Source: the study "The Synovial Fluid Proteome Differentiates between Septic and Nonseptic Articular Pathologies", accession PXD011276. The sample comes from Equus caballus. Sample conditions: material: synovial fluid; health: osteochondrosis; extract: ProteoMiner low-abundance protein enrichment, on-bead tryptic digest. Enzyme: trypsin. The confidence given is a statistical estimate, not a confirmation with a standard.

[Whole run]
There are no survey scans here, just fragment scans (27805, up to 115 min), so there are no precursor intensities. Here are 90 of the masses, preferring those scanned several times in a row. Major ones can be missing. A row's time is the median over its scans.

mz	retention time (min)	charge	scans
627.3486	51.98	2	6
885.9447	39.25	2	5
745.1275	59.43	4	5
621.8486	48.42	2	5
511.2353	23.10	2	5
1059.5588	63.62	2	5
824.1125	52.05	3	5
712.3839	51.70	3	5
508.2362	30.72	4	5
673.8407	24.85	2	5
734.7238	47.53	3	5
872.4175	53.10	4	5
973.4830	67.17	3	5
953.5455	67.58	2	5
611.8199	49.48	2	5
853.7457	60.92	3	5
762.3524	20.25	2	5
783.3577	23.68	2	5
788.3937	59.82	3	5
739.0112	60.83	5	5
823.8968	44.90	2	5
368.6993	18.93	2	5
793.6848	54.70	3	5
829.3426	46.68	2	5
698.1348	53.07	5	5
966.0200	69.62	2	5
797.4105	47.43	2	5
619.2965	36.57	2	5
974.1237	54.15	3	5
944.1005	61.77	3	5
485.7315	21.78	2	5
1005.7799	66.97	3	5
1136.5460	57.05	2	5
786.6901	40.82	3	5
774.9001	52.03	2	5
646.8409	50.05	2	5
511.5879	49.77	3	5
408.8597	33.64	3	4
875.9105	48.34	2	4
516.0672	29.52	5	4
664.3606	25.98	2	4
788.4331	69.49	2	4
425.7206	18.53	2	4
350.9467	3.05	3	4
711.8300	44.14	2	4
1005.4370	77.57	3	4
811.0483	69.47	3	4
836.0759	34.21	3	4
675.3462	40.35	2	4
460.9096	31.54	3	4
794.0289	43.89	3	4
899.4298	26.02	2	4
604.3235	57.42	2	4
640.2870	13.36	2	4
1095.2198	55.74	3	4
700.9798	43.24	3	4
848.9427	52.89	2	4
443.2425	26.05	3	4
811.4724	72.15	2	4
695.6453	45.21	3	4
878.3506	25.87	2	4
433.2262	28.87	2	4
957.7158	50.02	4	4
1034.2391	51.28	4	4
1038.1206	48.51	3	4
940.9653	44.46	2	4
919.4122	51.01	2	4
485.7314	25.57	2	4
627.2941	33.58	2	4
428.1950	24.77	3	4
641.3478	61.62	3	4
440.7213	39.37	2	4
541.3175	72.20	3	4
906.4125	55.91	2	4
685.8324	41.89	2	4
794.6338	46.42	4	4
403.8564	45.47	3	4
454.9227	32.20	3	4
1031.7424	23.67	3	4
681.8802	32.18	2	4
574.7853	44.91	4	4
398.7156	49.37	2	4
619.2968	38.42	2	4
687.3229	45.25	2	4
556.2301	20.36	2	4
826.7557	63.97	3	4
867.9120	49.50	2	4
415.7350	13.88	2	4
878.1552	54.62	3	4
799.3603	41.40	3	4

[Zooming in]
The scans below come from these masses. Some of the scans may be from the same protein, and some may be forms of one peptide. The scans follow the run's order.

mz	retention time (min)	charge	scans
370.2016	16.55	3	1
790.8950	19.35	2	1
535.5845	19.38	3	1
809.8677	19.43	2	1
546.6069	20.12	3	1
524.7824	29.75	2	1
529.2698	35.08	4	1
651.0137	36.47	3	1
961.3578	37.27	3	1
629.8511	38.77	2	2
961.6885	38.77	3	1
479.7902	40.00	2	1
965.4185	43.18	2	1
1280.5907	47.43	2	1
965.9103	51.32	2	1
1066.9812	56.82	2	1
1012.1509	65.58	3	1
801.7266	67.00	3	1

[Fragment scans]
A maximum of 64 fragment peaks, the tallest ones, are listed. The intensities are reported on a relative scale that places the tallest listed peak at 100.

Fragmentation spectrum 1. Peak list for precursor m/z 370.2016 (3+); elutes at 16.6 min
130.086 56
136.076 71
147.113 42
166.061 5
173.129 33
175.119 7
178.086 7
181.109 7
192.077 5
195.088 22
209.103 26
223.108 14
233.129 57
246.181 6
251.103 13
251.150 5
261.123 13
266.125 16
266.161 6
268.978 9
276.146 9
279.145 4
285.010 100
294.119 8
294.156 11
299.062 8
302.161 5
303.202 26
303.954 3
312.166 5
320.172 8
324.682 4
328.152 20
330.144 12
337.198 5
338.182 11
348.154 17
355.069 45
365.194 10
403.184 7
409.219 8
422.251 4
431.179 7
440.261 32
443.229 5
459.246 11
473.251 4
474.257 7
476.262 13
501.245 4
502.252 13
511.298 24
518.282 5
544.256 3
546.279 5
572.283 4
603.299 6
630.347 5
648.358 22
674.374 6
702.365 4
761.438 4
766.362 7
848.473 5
Matched peaks: {"147.113": "y1 +K", "246.181": "y2 +V", "303.202": "y3 +G", "440.261": "y4 +H", "511.298": "y5 +A", "648.358": "y6 +H", "324.682": "y6++", "761.438": "y7 +I", "848.473": "y8 +S", "261.123": "b2 +PY", "348.154": "b3 +S", "130.086": "y1-NH3", "422.251": "y4-H2O", "330.144": "b3-H2O", "443.229": "b4-H2O", "233.129": "a2", "181.109": "internal HA-CO", "195.088": "internal HG", "209.103": "internal HA", "223.108": "internal YS-CO", "251.103": "internal YS", "251.150": "internal IH", "266.125": "internal AHG", "294.156": "internal HGV", "320.172": "internal SIH-H2O", "338.182": "internal SIH", "365.194": "internal AHGV", "403.184": "internal HAHG", "409.219": "internal SIHA", "459.246": "internal IHAH", "501.245": "internal YSIH", "136.076": "imm. Y"}
Possible peptides:
1. PYSIHAHGVK	0.99

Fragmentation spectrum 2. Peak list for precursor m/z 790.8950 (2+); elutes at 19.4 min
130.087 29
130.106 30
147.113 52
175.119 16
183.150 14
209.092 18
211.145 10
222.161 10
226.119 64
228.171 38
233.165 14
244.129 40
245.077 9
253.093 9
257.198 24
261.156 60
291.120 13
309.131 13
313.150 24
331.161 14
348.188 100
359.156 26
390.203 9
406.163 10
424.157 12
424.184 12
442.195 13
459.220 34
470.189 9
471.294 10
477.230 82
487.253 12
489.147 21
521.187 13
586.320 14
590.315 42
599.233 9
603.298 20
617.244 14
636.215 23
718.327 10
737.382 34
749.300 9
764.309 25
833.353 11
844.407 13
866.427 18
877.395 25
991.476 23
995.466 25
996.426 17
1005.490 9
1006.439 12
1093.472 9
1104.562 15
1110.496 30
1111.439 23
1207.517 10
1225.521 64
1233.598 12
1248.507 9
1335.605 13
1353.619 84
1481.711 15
Matched peaks: {"147.113": "y1 +K", "261.156": "y2 +N", "348.188": "y3 +S", "477.230": "y4 +E", "590.315": "y5 +I", "737.382": "y6 +F", "866.427": "y7 +E", "995.466": "y8 +E", "1110.496": "y9 +D", "1225.521": "y10 +D", "1353.619": "y11 +K", "1481.711": "y12 +K", "228.171": "b2 +VK", "471.294": "b4 +KD", "586.320": "b5 +D", "844.407": "b7 +EE", "991.476": "b8 +F", "1104.562": "b9 +I", "1233.598": "b10 +E", "130.087": "y1-NH3", "244.129": "y2-NH3", "331.161": "y3-NH3", "459.220": "y4-H2O", "1093.472": "y9-NH3", "1207.517": "y10-H2O", "1335.605": "y11-H2O", "211.145": "b2-NH3", "245.077": "internal DE", "257.198": "internal KK", "359.156": "internal KDD", "390.203": "internal EFI", "406.163": "internal EEF", "487.253": "internal KKDD", "489.147": "internal DDEE", "521.187": "internal DEEF"}
Possible peptides:
1. VKKDDEEFIESNK	0.99

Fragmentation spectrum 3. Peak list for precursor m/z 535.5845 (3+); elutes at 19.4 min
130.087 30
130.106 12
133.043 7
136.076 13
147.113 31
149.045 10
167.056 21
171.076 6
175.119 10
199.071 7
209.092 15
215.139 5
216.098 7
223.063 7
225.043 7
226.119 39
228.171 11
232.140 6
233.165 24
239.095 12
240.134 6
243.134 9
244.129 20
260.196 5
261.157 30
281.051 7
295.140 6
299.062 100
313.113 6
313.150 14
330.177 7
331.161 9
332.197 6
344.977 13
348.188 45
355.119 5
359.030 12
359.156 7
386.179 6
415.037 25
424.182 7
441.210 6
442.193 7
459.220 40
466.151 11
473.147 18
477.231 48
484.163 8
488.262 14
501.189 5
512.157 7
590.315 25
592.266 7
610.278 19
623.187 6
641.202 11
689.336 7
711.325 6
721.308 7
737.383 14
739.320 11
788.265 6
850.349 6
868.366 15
Relative to scan 2, the neutral mass is about 23.96 Da heavier. Shared peaks include scan 2's b2, y1, y2, y3, y4, y5 and y6. Moved by the same mass: that scan's b5 to 610.278, b7 to 868.366.
Matched peaks: {"147.113": "y1 +K", "261.157": "y2 +N", "348.188": "y3 +S", "477.231": "y4 +E", "590.315": "y5 +I", "737.383": "y6 +F", "228.171": "b2 +VK", "610.278": "b5 +KD(+23.96)D", "739.320": "b6 +E", "868.366": "b7 +E", "130.087": "y1-NH3", "244.129": "y2-NH3", "330.177": "y3-H2O", "331.161": "y3-NH3", "459.220": "y4-H2O", "592.266": "b5-H2O", "721.308": "b6-H2O", "850.349": "b7-H2O", "711.325": "a6", "215.139": "internal IE-CO", "243.134": "internal IE", "512.157": "internal KD(+23.96)DE"}
Possible peptides:
1. VKKDDEEFIESNK with an aluminium ion in place of three protons (+23.958 Da); the site is not settled	0.90

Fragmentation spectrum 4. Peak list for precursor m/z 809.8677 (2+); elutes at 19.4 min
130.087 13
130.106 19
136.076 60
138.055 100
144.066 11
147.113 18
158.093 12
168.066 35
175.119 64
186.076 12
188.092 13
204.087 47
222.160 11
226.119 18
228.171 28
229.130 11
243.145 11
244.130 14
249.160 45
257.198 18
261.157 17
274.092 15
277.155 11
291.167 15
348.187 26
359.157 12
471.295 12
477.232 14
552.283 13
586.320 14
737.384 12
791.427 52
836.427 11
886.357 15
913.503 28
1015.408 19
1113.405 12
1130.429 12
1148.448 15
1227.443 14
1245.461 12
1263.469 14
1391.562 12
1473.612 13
Compared with scan 2, this peptide measures about 37.95 Da heavier. Recurring here: that scan's b2, b4, b5, y1, y2, y3, y4 and y6. Shifted by that mass: that scan's y9 to 1148.448, y10 to 1263.469, y11 to 1391.562.
Matched peaks: {"147.113": "y1 +K", "261.157": "y2 +N", "348.187": "y3 +S", "477.232": "y4 +E", "737.384": "y6 +FI", "1148.448": "y9 +DE(+37.95)E", "1263.469": "y10 +D", "1391.562": "y11 +K", "228.171": "b2 +VK", "471.295": "b4 +KD", "586.320": "b5 +D", "130.087": "y1-NH3", "243.145": "y2-H2O", "244.130": "y2-NH3", "1015.408": "y8-H2O", "1130.429": "y9-H2O", "1245.461": "y10-H2O", "359.157": "internal KDD"}
Possible peptides:
1. VKKDDEEFIESNK with a calcium ion in place of two protons (+37.947 Da) (unlocalised)	0.90

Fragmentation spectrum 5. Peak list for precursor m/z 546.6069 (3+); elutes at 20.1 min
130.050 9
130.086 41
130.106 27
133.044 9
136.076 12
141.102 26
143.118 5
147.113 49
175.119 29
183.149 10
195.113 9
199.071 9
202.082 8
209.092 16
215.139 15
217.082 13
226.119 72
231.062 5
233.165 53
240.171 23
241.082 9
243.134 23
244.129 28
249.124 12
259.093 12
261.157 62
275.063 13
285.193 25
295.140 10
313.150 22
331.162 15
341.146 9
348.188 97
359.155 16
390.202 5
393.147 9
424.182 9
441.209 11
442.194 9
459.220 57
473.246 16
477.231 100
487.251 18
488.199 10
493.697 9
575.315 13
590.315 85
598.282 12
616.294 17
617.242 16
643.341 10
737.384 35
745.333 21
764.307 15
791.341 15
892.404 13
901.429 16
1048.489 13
Compared with scan 2, this peptide measures about 57.02 Da heavier. The peaks in common include that scan's y1, y2, y3, y4, y5 and y6. Moved by the same mass: scan 2's b2 to 285.193, b5 to 643.341, b7 to 901.429, b8 to 1048.489.
Matched peaks: {"147.113": "y1 +K", "261.157": "y2 +N", "348.188": "y3 +S", "477.231": "y4 +E", "590.315": "y5 +I", "737.384": "y6 +F", "285.193": "b2 +(+57.02)-VK", "643.341": "b5 +KDD", "901.429": "b7 +EE", "1048.489": "b8 +F", "130.086": "y1-NH3", "244.129": "y2-NH3", "331.162": "y3-NH3", "459.220": "y4-H2O", "199.071": "internal ES-H2O", "202.082": "internal SN", "215.139": "internal IE-CO", "217.082": "internal ES", "231.062": "internal DD", "241.082": "internal EE-H2O", "243.134": "internal IE", "259.093": "internal EE", "359.155": "internal KDD", "390.202": "internal EFI", "487.251": "internal KKDD", "488.199": "internal KDDE"}
Possible peptides:
1. (+57.02)-VKKDDEEFIESNK	0.65
2. VK(+57.02)KDDEEFIESNK	0.05
3. another sequence or form	0.30
Localization is not certain.

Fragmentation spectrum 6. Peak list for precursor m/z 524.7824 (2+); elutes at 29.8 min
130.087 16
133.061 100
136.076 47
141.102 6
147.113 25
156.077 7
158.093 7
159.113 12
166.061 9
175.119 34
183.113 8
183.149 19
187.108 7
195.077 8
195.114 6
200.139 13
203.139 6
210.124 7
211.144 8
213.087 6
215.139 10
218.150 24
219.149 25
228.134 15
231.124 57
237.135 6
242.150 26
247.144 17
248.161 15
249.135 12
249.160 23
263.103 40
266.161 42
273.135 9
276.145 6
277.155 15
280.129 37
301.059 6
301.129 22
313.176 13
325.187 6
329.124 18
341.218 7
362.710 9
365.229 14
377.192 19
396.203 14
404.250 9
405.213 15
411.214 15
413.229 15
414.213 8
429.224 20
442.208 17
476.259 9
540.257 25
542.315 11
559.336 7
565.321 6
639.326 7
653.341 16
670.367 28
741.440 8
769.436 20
Matched peaks: {"133.061": "y1 +N", "280.129": "y2 +F", "266.161": "b2 +KH", "429.224": "b3 +Y", "670.367": "b5 +LQ", "769.436": "b6 +V", "263.103": "y2-NH3", "249.135": "b2-NH3", "411.214": "b3-H2O", "653.341": "b5-NH3", "741.440": "a6", "341.218": "internal LQV", "405.213": "internal YLQ", "414.213": "internal HYL", "136.076": "imm. Y"}
Possible peptides:
1. KHYLQVFN	0.99

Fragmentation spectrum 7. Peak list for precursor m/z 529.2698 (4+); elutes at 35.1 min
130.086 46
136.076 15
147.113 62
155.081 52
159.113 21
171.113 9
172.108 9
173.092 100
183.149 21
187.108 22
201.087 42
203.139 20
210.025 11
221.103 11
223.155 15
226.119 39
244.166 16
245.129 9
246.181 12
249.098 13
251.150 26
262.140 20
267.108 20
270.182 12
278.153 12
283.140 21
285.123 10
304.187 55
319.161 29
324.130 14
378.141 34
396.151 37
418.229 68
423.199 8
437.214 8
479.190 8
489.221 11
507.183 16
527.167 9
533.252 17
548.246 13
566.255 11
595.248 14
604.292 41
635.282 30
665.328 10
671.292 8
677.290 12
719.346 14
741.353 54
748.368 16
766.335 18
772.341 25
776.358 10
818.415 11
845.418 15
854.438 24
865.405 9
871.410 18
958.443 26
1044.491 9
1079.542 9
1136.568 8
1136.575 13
Matched peaks: {"147.113": "y1 +K", "262.140": "y2 +D", "319.161": "y3 +G", "418.229": "y4 +V", "533.252": "y5 +D", "604.292": "y6 +A", "741.353": "y7 +H", "854.438": "y8 +L", "1079.542": "y10 +PQ", "1136.568": "y11 +G", "201.087": "b2 +AE", "766.335": "b7", "865.405": "b8 +V", "130.086": "y1-NH3", "173.092": "a2", "270.182": "internal LGV", "283.140": "internal GPQ", "324.130": "internal HAD", "378.141": "internal EEH-H2O", "396.151": "internal EEH", "423.199": "internal HADV", "437.214": "internal EHLG"}
Possible peptides:
1. AEEEHLGVLGPQLHADVGDK	0.99

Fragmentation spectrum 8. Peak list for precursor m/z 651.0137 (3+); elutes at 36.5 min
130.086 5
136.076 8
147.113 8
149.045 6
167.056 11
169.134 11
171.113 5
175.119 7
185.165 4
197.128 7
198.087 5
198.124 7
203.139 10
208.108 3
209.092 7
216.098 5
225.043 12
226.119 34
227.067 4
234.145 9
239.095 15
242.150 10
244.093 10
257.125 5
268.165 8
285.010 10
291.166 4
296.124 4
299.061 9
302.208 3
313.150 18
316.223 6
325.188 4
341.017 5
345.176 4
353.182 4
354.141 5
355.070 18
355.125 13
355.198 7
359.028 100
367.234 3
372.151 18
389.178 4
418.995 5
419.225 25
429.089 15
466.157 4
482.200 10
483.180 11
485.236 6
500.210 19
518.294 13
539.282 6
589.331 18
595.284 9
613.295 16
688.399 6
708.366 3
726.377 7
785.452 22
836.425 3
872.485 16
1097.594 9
Matched peaks: none
Possible peptides: no peptide assigned

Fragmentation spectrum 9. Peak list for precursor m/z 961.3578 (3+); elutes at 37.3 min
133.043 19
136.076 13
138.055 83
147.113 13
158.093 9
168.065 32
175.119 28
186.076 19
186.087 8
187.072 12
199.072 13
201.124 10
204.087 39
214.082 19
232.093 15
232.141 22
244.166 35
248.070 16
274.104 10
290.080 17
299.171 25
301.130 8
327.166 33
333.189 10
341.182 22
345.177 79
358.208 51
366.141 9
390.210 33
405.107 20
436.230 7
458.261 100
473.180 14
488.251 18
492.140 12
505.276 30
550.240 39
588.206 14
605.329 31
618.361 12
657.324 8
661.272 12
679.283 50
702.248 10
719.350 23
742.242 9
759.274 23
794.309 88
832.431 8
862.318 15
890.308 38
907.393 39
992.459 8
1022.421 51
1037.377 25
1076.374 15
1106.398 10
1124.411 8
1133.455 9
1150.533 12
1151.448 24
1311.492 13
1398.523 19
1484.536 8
Matched peaks: {"175.119": "y1 +R", "232.141": "y2 +G", "333.189": "y3 +T", "390.210": "y4 +G", "550.240": "y5 +C(+57.02)", "679.283": "y6 +E", "794.309": "y7 +D", "907.393": "y8 +I", "1022.421": "y9 +D", "1311.492": "y11 +C(+57.02)E", "1398.523": "y12 +S", "473.180": "b4", "588.206": "b5 +D", "702.248": "b6 +N", "759.274": "b7 +G", "890.308": "b8 +M", "1037.377": "b9 +F", "1124.411": "b10 +S", "1484.536": "b14", "158.093": "y1-NH3", "661.272": "y6-H2O", "1133.455": "y10-H2O", "742.242": "b7-NH3", "1106.398": "b10-H2O", "862.318": "a8", "187.072": "internal GE", "214.082": "internal SSG-H2O", "232.093": "internal SSG", "248.070": "internal SC(+57.02)", "274.104": "internal SGE", "290.080": "internal C(+57.02)E", "301.130": "internal YH", "405.107": "internal C(+57.02)ED", "492.140": "internal SC(+57.02)ED", "133.043": "imm. C(cam)", "136.076": "imm. Y"}
Possible peptides:
1. DGYHDNGMFSSSGESC(+57.02)EDIDEC(+57.02)GTGR	0.99

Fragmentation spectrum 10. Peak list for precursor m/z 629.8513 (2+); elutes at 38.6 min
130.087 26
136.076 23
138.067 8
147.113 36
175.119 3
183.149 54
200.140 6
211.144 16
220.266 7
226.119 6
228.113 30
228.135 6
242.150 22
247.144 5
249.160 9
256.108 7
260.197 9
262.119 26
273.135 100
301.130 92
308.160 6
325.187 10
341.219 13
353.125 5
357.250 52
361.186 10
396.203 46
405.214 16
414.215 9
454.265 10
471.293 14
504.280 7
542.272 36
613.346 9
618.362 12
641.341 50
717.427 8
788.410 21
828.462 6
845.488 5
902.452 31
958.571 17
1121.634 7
Matched peaks: {"147.113": "y1 +K", "260.197": "y2 +I", "357.250": "y3 +P", "471.293": "y4 +N", "618.362": "y5 +F", "717.427": "y6 +V", "845.488": "y7 +Q", "958.571": "y8 +L", "1121.634": "y9 +Y", "301.130": "b2 +HY", "414.215": "b3 +L", "542.272": "b4 +Q", "641.341": "b5 +V", "788.410": "b6 +F", "902.452": "b7 +N", "130.087": "y1-NH3", "454.265": "y4-NH3", "828.462": "y7-NH3", "396.203": "b3-H2O", "273.135": "a2", "613.346": "a5", "183.149": "internal PI-CO", "200.140": "internal QV-CO", "211.144": "internal PI", "228.135": "internal QV", "242.150": "internal LQ", "247.144": "internal VF", "262.119": "internal FN", "325.187": "internal NPI", "341.219": "internal LQV", "361.186": "internal VFN", "405.214": "internal YLQ", "504.280": "internal YLQV", "136.076": "imm. Y"}
Possible peptides:
1. HYLQVFNPIK	0.99

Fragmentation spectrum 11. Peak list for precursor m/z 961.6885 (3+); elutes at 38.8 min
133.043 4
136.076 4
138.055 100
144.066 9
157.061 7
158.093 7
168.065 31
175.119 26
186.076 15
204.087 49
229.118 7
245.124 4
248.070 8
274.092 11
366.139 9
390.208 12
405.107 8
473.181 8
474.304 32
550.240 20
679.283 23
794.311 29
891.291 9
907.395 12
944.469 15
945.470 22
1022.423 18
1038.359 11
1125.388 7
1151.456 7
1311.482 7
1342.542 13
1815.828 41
Relative to scan 9, the neutral mass is about 0.99 Da heavier. Recurring here: that scan's y1, y4, y5, y6, y7, y8, y9 and y11. Shifted by that mass: that scan's b8 to 891.291, b9 to 1038.359, b10 to 1125.388.
Matched peaks: {"175.119": "y1 +R", "390.208": "y4 +GTG", "550.240": "y5 +C(+57.02)", "679.283": "y6 +E", "794.311": "y7 +D", "907.395": "y8 +I", "1022.423": "y9 +D", "1151.456": "y10 +E", "1311.482": "y11 +C(+57.02)", "473.181": "b4", "891.291": "b8", "1038.359": "b9 +F", "1125.388": "b10 +S", "158.093": "y1-NH3", "405.107": "internal C(+57.02)ED", "133.043": "imm. C(cam)", "136.076": "imm. Y"}
Possible peptides:
1. DGYHDN(+0.98)GMFSSSGESC(+57.02)EDIDEC(+57.02)GTGR	0.90

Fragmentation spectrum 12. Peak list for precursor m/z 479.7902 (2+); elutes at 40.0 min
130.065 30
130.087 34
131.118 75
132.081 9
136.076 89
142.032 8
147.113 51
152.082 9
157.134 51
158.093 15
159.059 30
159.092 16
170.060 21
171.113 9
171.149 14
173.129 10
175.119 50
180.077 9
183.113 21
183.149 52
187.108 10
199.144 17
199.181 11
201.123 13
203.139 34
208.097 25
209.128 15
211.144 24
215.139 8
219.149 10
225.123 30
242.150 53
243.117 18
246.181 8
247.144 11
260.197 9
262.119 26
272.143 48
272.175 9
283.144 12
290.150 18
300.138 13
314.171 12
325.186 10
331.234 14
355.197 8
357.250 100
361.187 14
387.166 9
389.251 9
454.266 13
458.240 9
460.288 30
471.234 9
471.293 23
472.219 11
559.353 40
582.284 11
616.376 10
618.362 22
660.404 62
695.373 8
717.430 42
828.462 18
Against scan 10, the neutral mass is about 300.12 Da lighter. Recurring here: that scan's y1, y2, y3, y4, y5 and y6. Moved by the same mass: that scan's b4 to 242.150 (b2 here).
Matched peaks: {"147.113": "y1 +K", "260.197": "y2 +I", "357.250": "y3 +P", "471.293": "y4 +N", "618.362": "y5 +F", "717.430": "y6 +V", "242.150": "b2 +LQ", "130.087": "y1-NH3", "454.266": "y4-NH3", "828.462": "y7-NH3", "225.123": "b2-NH3", "325.186": "internal NPI", "361.187": "internal VFN", "458.240": "internal VFNP"}
Possible peptides:
1. LQVFNPIK	0.99

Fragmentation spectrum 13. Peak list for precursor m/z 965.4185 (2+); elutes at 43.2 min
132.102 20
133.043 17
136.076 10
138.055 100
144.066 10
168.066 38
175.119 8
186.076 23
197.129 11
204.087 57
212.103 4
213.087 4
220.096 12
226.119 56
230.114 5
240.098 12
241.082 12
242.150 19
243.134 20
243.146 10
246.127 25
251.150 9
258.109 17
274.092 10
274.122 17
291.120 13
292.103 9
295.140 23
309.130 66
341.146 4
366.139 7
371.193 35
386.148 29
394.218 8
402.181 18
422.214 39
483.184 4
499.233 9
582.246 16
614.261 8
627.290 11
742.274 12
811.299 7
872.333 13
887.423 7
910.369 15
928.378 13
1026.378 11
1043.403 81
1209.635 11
Matched peaks: {"132.102": "y1 +L", "887.423": "y7", "309.130": "b3 +NGH", "422.214": "b4 +I", "582.246": "b5 +C(+57.02)", "742.274": "b6 +C(+57.02)", "928.378": "b8 +SV", "1043.403": "b9 +D", "243.134": "y2-H2O", "371.193": "y3-H2O", "291.120": "b3-H2O", "292.103": "b3-NH3", "811.299": "b7-H2O", "910.369": "b8-H2O", "1026.378": "b9-NH3", "394.218": "a4", "341.146": "internal DPQ", "386.148": "internal PQC(+57.02)", "402.181": "internal QC(+57.02)L", "499.233": "internal PQC(+57.02)L", "627.290": "internal PQC(+57.02)LQ", "133.043": "imm. C(cam)"}
Possible peptides:
1. NGHIC(+57.02)C(+57.02)SVDPQC(+57.02)LQEL	0.90

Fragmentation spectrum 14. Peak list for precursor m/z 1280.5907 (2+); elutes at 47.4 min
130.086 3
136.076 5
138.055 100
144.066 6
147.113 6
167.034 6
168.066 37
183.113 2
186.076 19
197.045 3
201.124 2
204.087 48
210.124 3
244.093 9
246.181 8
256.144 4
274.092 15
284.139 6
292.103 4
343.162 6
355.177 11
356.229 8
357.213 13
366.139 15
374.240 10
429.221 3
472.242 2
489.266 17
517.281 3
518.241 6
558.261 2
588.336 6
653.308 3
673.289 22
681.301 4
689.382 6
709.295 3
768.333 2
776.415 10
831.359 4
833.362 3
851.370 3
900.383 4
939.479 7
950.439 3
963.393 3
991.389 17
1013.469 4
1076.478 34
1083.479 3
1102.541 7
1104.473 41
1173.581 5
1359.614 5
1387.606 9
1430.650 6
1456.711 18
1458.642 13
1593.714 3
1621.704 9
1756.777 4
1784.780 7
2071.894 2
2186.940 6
Matched peaks: {"147.113": "y1 +K", "246.181": "y2 +V", "374.240": "y3 +Q", "489.266": "y4 +D", "588.336": "y5 +V", "689.382": "y6 +T", "776.415": "y7 +S", "939.479": "y8 +Y", "1102.541": "y9 +Y", "1173.581": "y10 +A", "1456.711": "y12 +PW", "429.221": "b5", "558.261": "b6 +E", "673.289": "b7 +D", "831.359": "b9 +SA", "991.389": "b10 +C(+57.02)", "1104.473": "b11 +I", "1387.606": "b13 +PW", "1458.642": "b14 +A", "1621.704": "b15 +Y", "1784.780": "b16 +Y", "2186.940": "b20", "130.086": "y1-NH3", "356.229": "y3-H2O", "357.213": "y3-NH3", "472.242": "y4-NH3", "963.393": "a10", "1076.478": "a11", "1359.614": "a13", "1430.650": "a14", "1593.714": "a15", "1756.777": "a16", "343.162": "internal VDQ", "355.177": "internal PWA", "518.241": "internal PWAY", "681.301": "internal PWAYY", "768.333": "internal PWAYYS", "136.076": "imm. Y"}
Possible peptides:
1. SGAGREDSAC(+57.02)IPWAYYSTVDQVK	0.99

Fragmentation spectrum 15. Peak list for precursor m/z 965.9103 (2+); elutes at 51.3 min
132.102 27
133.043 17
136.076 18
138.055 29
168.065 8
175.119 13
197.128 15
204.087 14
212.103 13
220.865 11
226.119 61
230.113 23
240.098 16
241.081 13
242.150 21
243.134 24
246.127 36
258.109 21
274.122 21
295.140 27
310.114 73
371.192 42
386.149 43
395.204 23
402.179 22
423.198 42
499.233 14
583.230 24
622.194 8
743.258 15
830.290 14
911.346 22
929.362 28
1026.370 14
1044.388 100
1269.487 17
Against scan 13, the neutral mass is about 0.98 Da heavier. Recurring here: scan 13's y1. Moved by the same mass: scan 13's b3 to 310.114, b4 to 423.198, b5 to 583.230, b6 to 743.258, b8 to 929.362.
Matched peaks: {"132.102": "y1 +L", "310.114": "b3 +N(+0.98)GH", "423.198": "b4 +I", "583.230": "b5 +C(+57.02)", "743.258": "b6 +C(+57.02)", "830.290": "b7 +S", "929.362": "b8 +V", "1044.388": "b9 +D", "1269.487": "b11 +PQ", "243.134": "y2-H2O", "371.192": "y3-H2O", "911.346": "b8-H2O", "1026.370": "b9-H2O", "395.204": "a4", "226.119": "internal PQ", "230.113": "internal QE-CO", "240.098": "internal QE-H2O", "242.150": "internal LQ", "246.127": "internal IC(+57.02)-CO", "258.109": "internal QE", "274.122": "internal IC(+57.02)", "386.149": "internal PQC(+57.02)", "402.179": "internal QC(+57.02)L", "499.233": "internal PQC(+57.02)L", "133.043": "imm. C(cam)"}
Possible peptides:
1. N(+0.98)GHIC(+57.02)C(+57.02)SVDPQC(+57.02)LQEL	0.98

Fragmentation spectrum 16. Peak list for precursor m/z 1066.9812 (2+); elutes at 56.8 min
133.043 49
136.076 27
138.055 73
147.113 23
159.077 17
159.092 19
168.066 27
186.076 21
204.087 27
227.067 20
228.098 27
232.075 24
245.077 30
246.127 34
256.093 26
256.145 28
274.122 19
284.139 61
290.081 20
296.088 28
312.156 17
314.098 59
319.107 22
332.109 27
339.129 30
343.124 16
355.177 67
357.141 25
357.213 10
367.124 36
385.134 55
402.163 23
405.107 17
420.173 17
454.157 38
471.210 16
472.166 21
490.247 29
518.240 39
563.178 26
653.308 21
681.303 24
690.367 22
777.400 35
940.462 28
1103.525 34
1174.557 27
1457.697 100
Matched peaks: {"147.113": "y1 +K", "490.247": "y4 +DQ(+0.98)V", "690.367": "y6 +TV", "777.400": "y7 +S", "940.462": "y8 +Y", "1103.525": "y9 +Y", "1174.557": "y10 +A", "1457.697": "y12 +PW", "245.077": "b2 +ED", "332.109": "b3 +S", "563.178": "b5 +AC(+57.02)", "357.213": "y3-H2O", "227.067": "b2-H2O", "314.098": "b3-H2O", "385.134": "b4-H2O", "319.107": "internal SAC(+57.02)", "355.177": "internal PWA", "518.240": "internal PWAY", "681.303": "internal PWAYY", "133.043": "imm. C(cam)", "136.076": "imm. Y", "159.092": "imm. W"}
Possible peptides:
1. EDSAC(+57.02)IPWAYYSTVDQ(+0.98)VK	0.95

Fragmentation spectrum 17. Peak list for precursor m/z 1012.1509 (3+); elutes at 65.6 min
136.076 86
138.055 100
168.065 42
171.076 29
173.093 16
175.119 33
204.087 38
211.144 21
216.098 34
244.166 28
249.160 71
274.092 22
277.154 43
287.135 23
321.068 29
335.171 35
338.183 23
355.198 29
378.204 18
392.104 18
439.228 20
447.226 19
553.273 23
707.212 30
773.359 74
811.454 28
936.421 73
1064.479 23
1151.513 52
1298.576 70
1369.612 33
Matched peaks: {"175.119": "y1 +R", "338.183": "y2 +Y", "439.228": "y3 +T", "553.273": "y4 +N", "773.359": "y6 +GY", "936.421": "y7 +Y", "1064.479": "y8 +Q", "1151.513": "y9 +S", "1298.576": "y10 +F", "1369.612": "y11 +A", "277.154": "b2 +LY", "378.204": "b3 +T", "447.226": "b4-H2O", "249.160": "a2", "173.093": "internal TA", "216.098": "internal SQ", "287.135": "internal ASQ", "136.076": "imm. Y"}
Possible peptides:
1. LYTSPTWSASITAASQAFSQYGYNTYR	0.90

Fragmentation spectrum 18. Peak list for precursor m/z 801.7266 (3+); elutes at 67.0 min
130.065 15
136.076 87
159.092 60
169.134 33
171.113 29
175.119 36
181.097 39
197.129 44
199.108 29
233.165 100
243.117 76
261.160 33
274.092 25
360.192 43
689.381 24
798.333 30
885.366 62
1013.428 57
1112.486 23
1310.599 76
Matched peaks: {"175.119": "y1 +R", "798.333": "y5", "885.366": "y6 +S", "1013.428": "y7 +Q", "1112.486": "y8 +V", "1310.599": "y10 +PT", "261.160": "b2 +FI", "233.165": "a2", "169.134": "internal PV-CO", "171.113": "internal PT-CO", "181.097": "internal PT-H2O", "197.129": "internal PV", "199.108": "internal PT", "360.192": "internal PVY", "136.076": "imm. Y", "159.092": "imm. W"}
Possible peptides:
1. FISWSPVYLPTVQSC(+57.02)WNYR	0.90

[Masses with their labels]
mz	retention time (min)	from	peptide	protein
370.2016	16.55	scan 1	PYSIHAHGVK	Ceruloplasmin (F6PQ46)
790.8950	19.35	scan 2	VKKDDEEFIESNK	Ceruloplasmin (F6PQ46)
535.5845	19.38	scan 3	VKKDDEEFIESNK plus an aluminium ion in place of three protons (+23.958 Da), site not determined	Ceruloplasmin (F6PQ46)
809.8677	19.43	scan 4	VKKDDEEFIESNK + a calcium ion in place of two protons (+37.947 Da) (site open)	Ceruloplasmin (F6PQ46)
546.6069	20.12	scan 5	(+57.02)-VKKDDEEFIESNK (uncertain)	Ceruloplasmin (F6PQ46), if the peptide is right
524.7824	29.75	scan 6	KHYLQVFN	Ceruloplasmin (F6PQ46)
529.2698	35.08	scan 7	AEEEHLGVLGPQLHADVGDK	Ceruloplasmin (F6PQ46)
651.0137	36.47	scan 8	no label	-
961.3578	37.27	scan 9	DGYHDNGMFSSSGESC(+57.02)EDIDEC(+57.02)GTGR	NELL2
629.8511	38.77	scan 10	HYLQVFNPIK	Ceruloplasmin (F6PQ46)
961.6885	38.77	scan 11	DGYHDN(+0.98)GMFSSSGESC(+57.02)EDIDEC(+57.02)GTGR	NELL2
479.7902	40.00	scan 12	LQVFNPIK	Ceruloplasmin (F6PQ46)
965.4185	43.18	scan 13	NGHIC(+57.02)C(+57.02)SVDPQC(+57.02)LQEL	NELL2
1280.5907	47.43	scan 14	SGAGREDSAC(+57.02)IPWAYYSTVDQVK	Ceruloplasmin (F6PQ46)
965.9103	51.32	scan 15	N(+0.98)GHIC(+57.02)C(+57.02)SVDPQC(+57.02)LQEL	NELL2
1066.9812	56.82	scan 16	EDSAC(+57.02)IPWAYYSTVDQ(+0.98)VK	Ceruloplasmin (F6PQ46)
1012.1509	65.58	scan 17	LYTSPTWSASITAASQAFSQYGYNTYR	LGALS3BP
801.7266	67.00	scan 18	FISWSPVYLPTVQSC(+57.02)WNYR	LGALS3BP

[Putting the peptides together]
- Scans 1, 2, 3, 4, 6, 7, 10, 12, 14 and 16: 8 peptides of Ceruloplasmin (CP, F6PQ46). These scans cover residues 800-819, 831-840, 863-885, 900-910 and 943-955 of its 1066 residues. Scan 5 may belong here too.
- Scans 9, 11, 13 and 15: 2 peptides of Protein kinase C-binding protein NELL2 (NELL2, A0A3Q2I2D6). These scans cover residues 636-661 and 852-867 of its 867 residues.
- Scans 17 and 18: 2 peptides of Galectin-3-binding protein (LGALS3BP, A0A3Q2I8H8). These scans cover residues 408-434 and 457-475 of its 567 residues.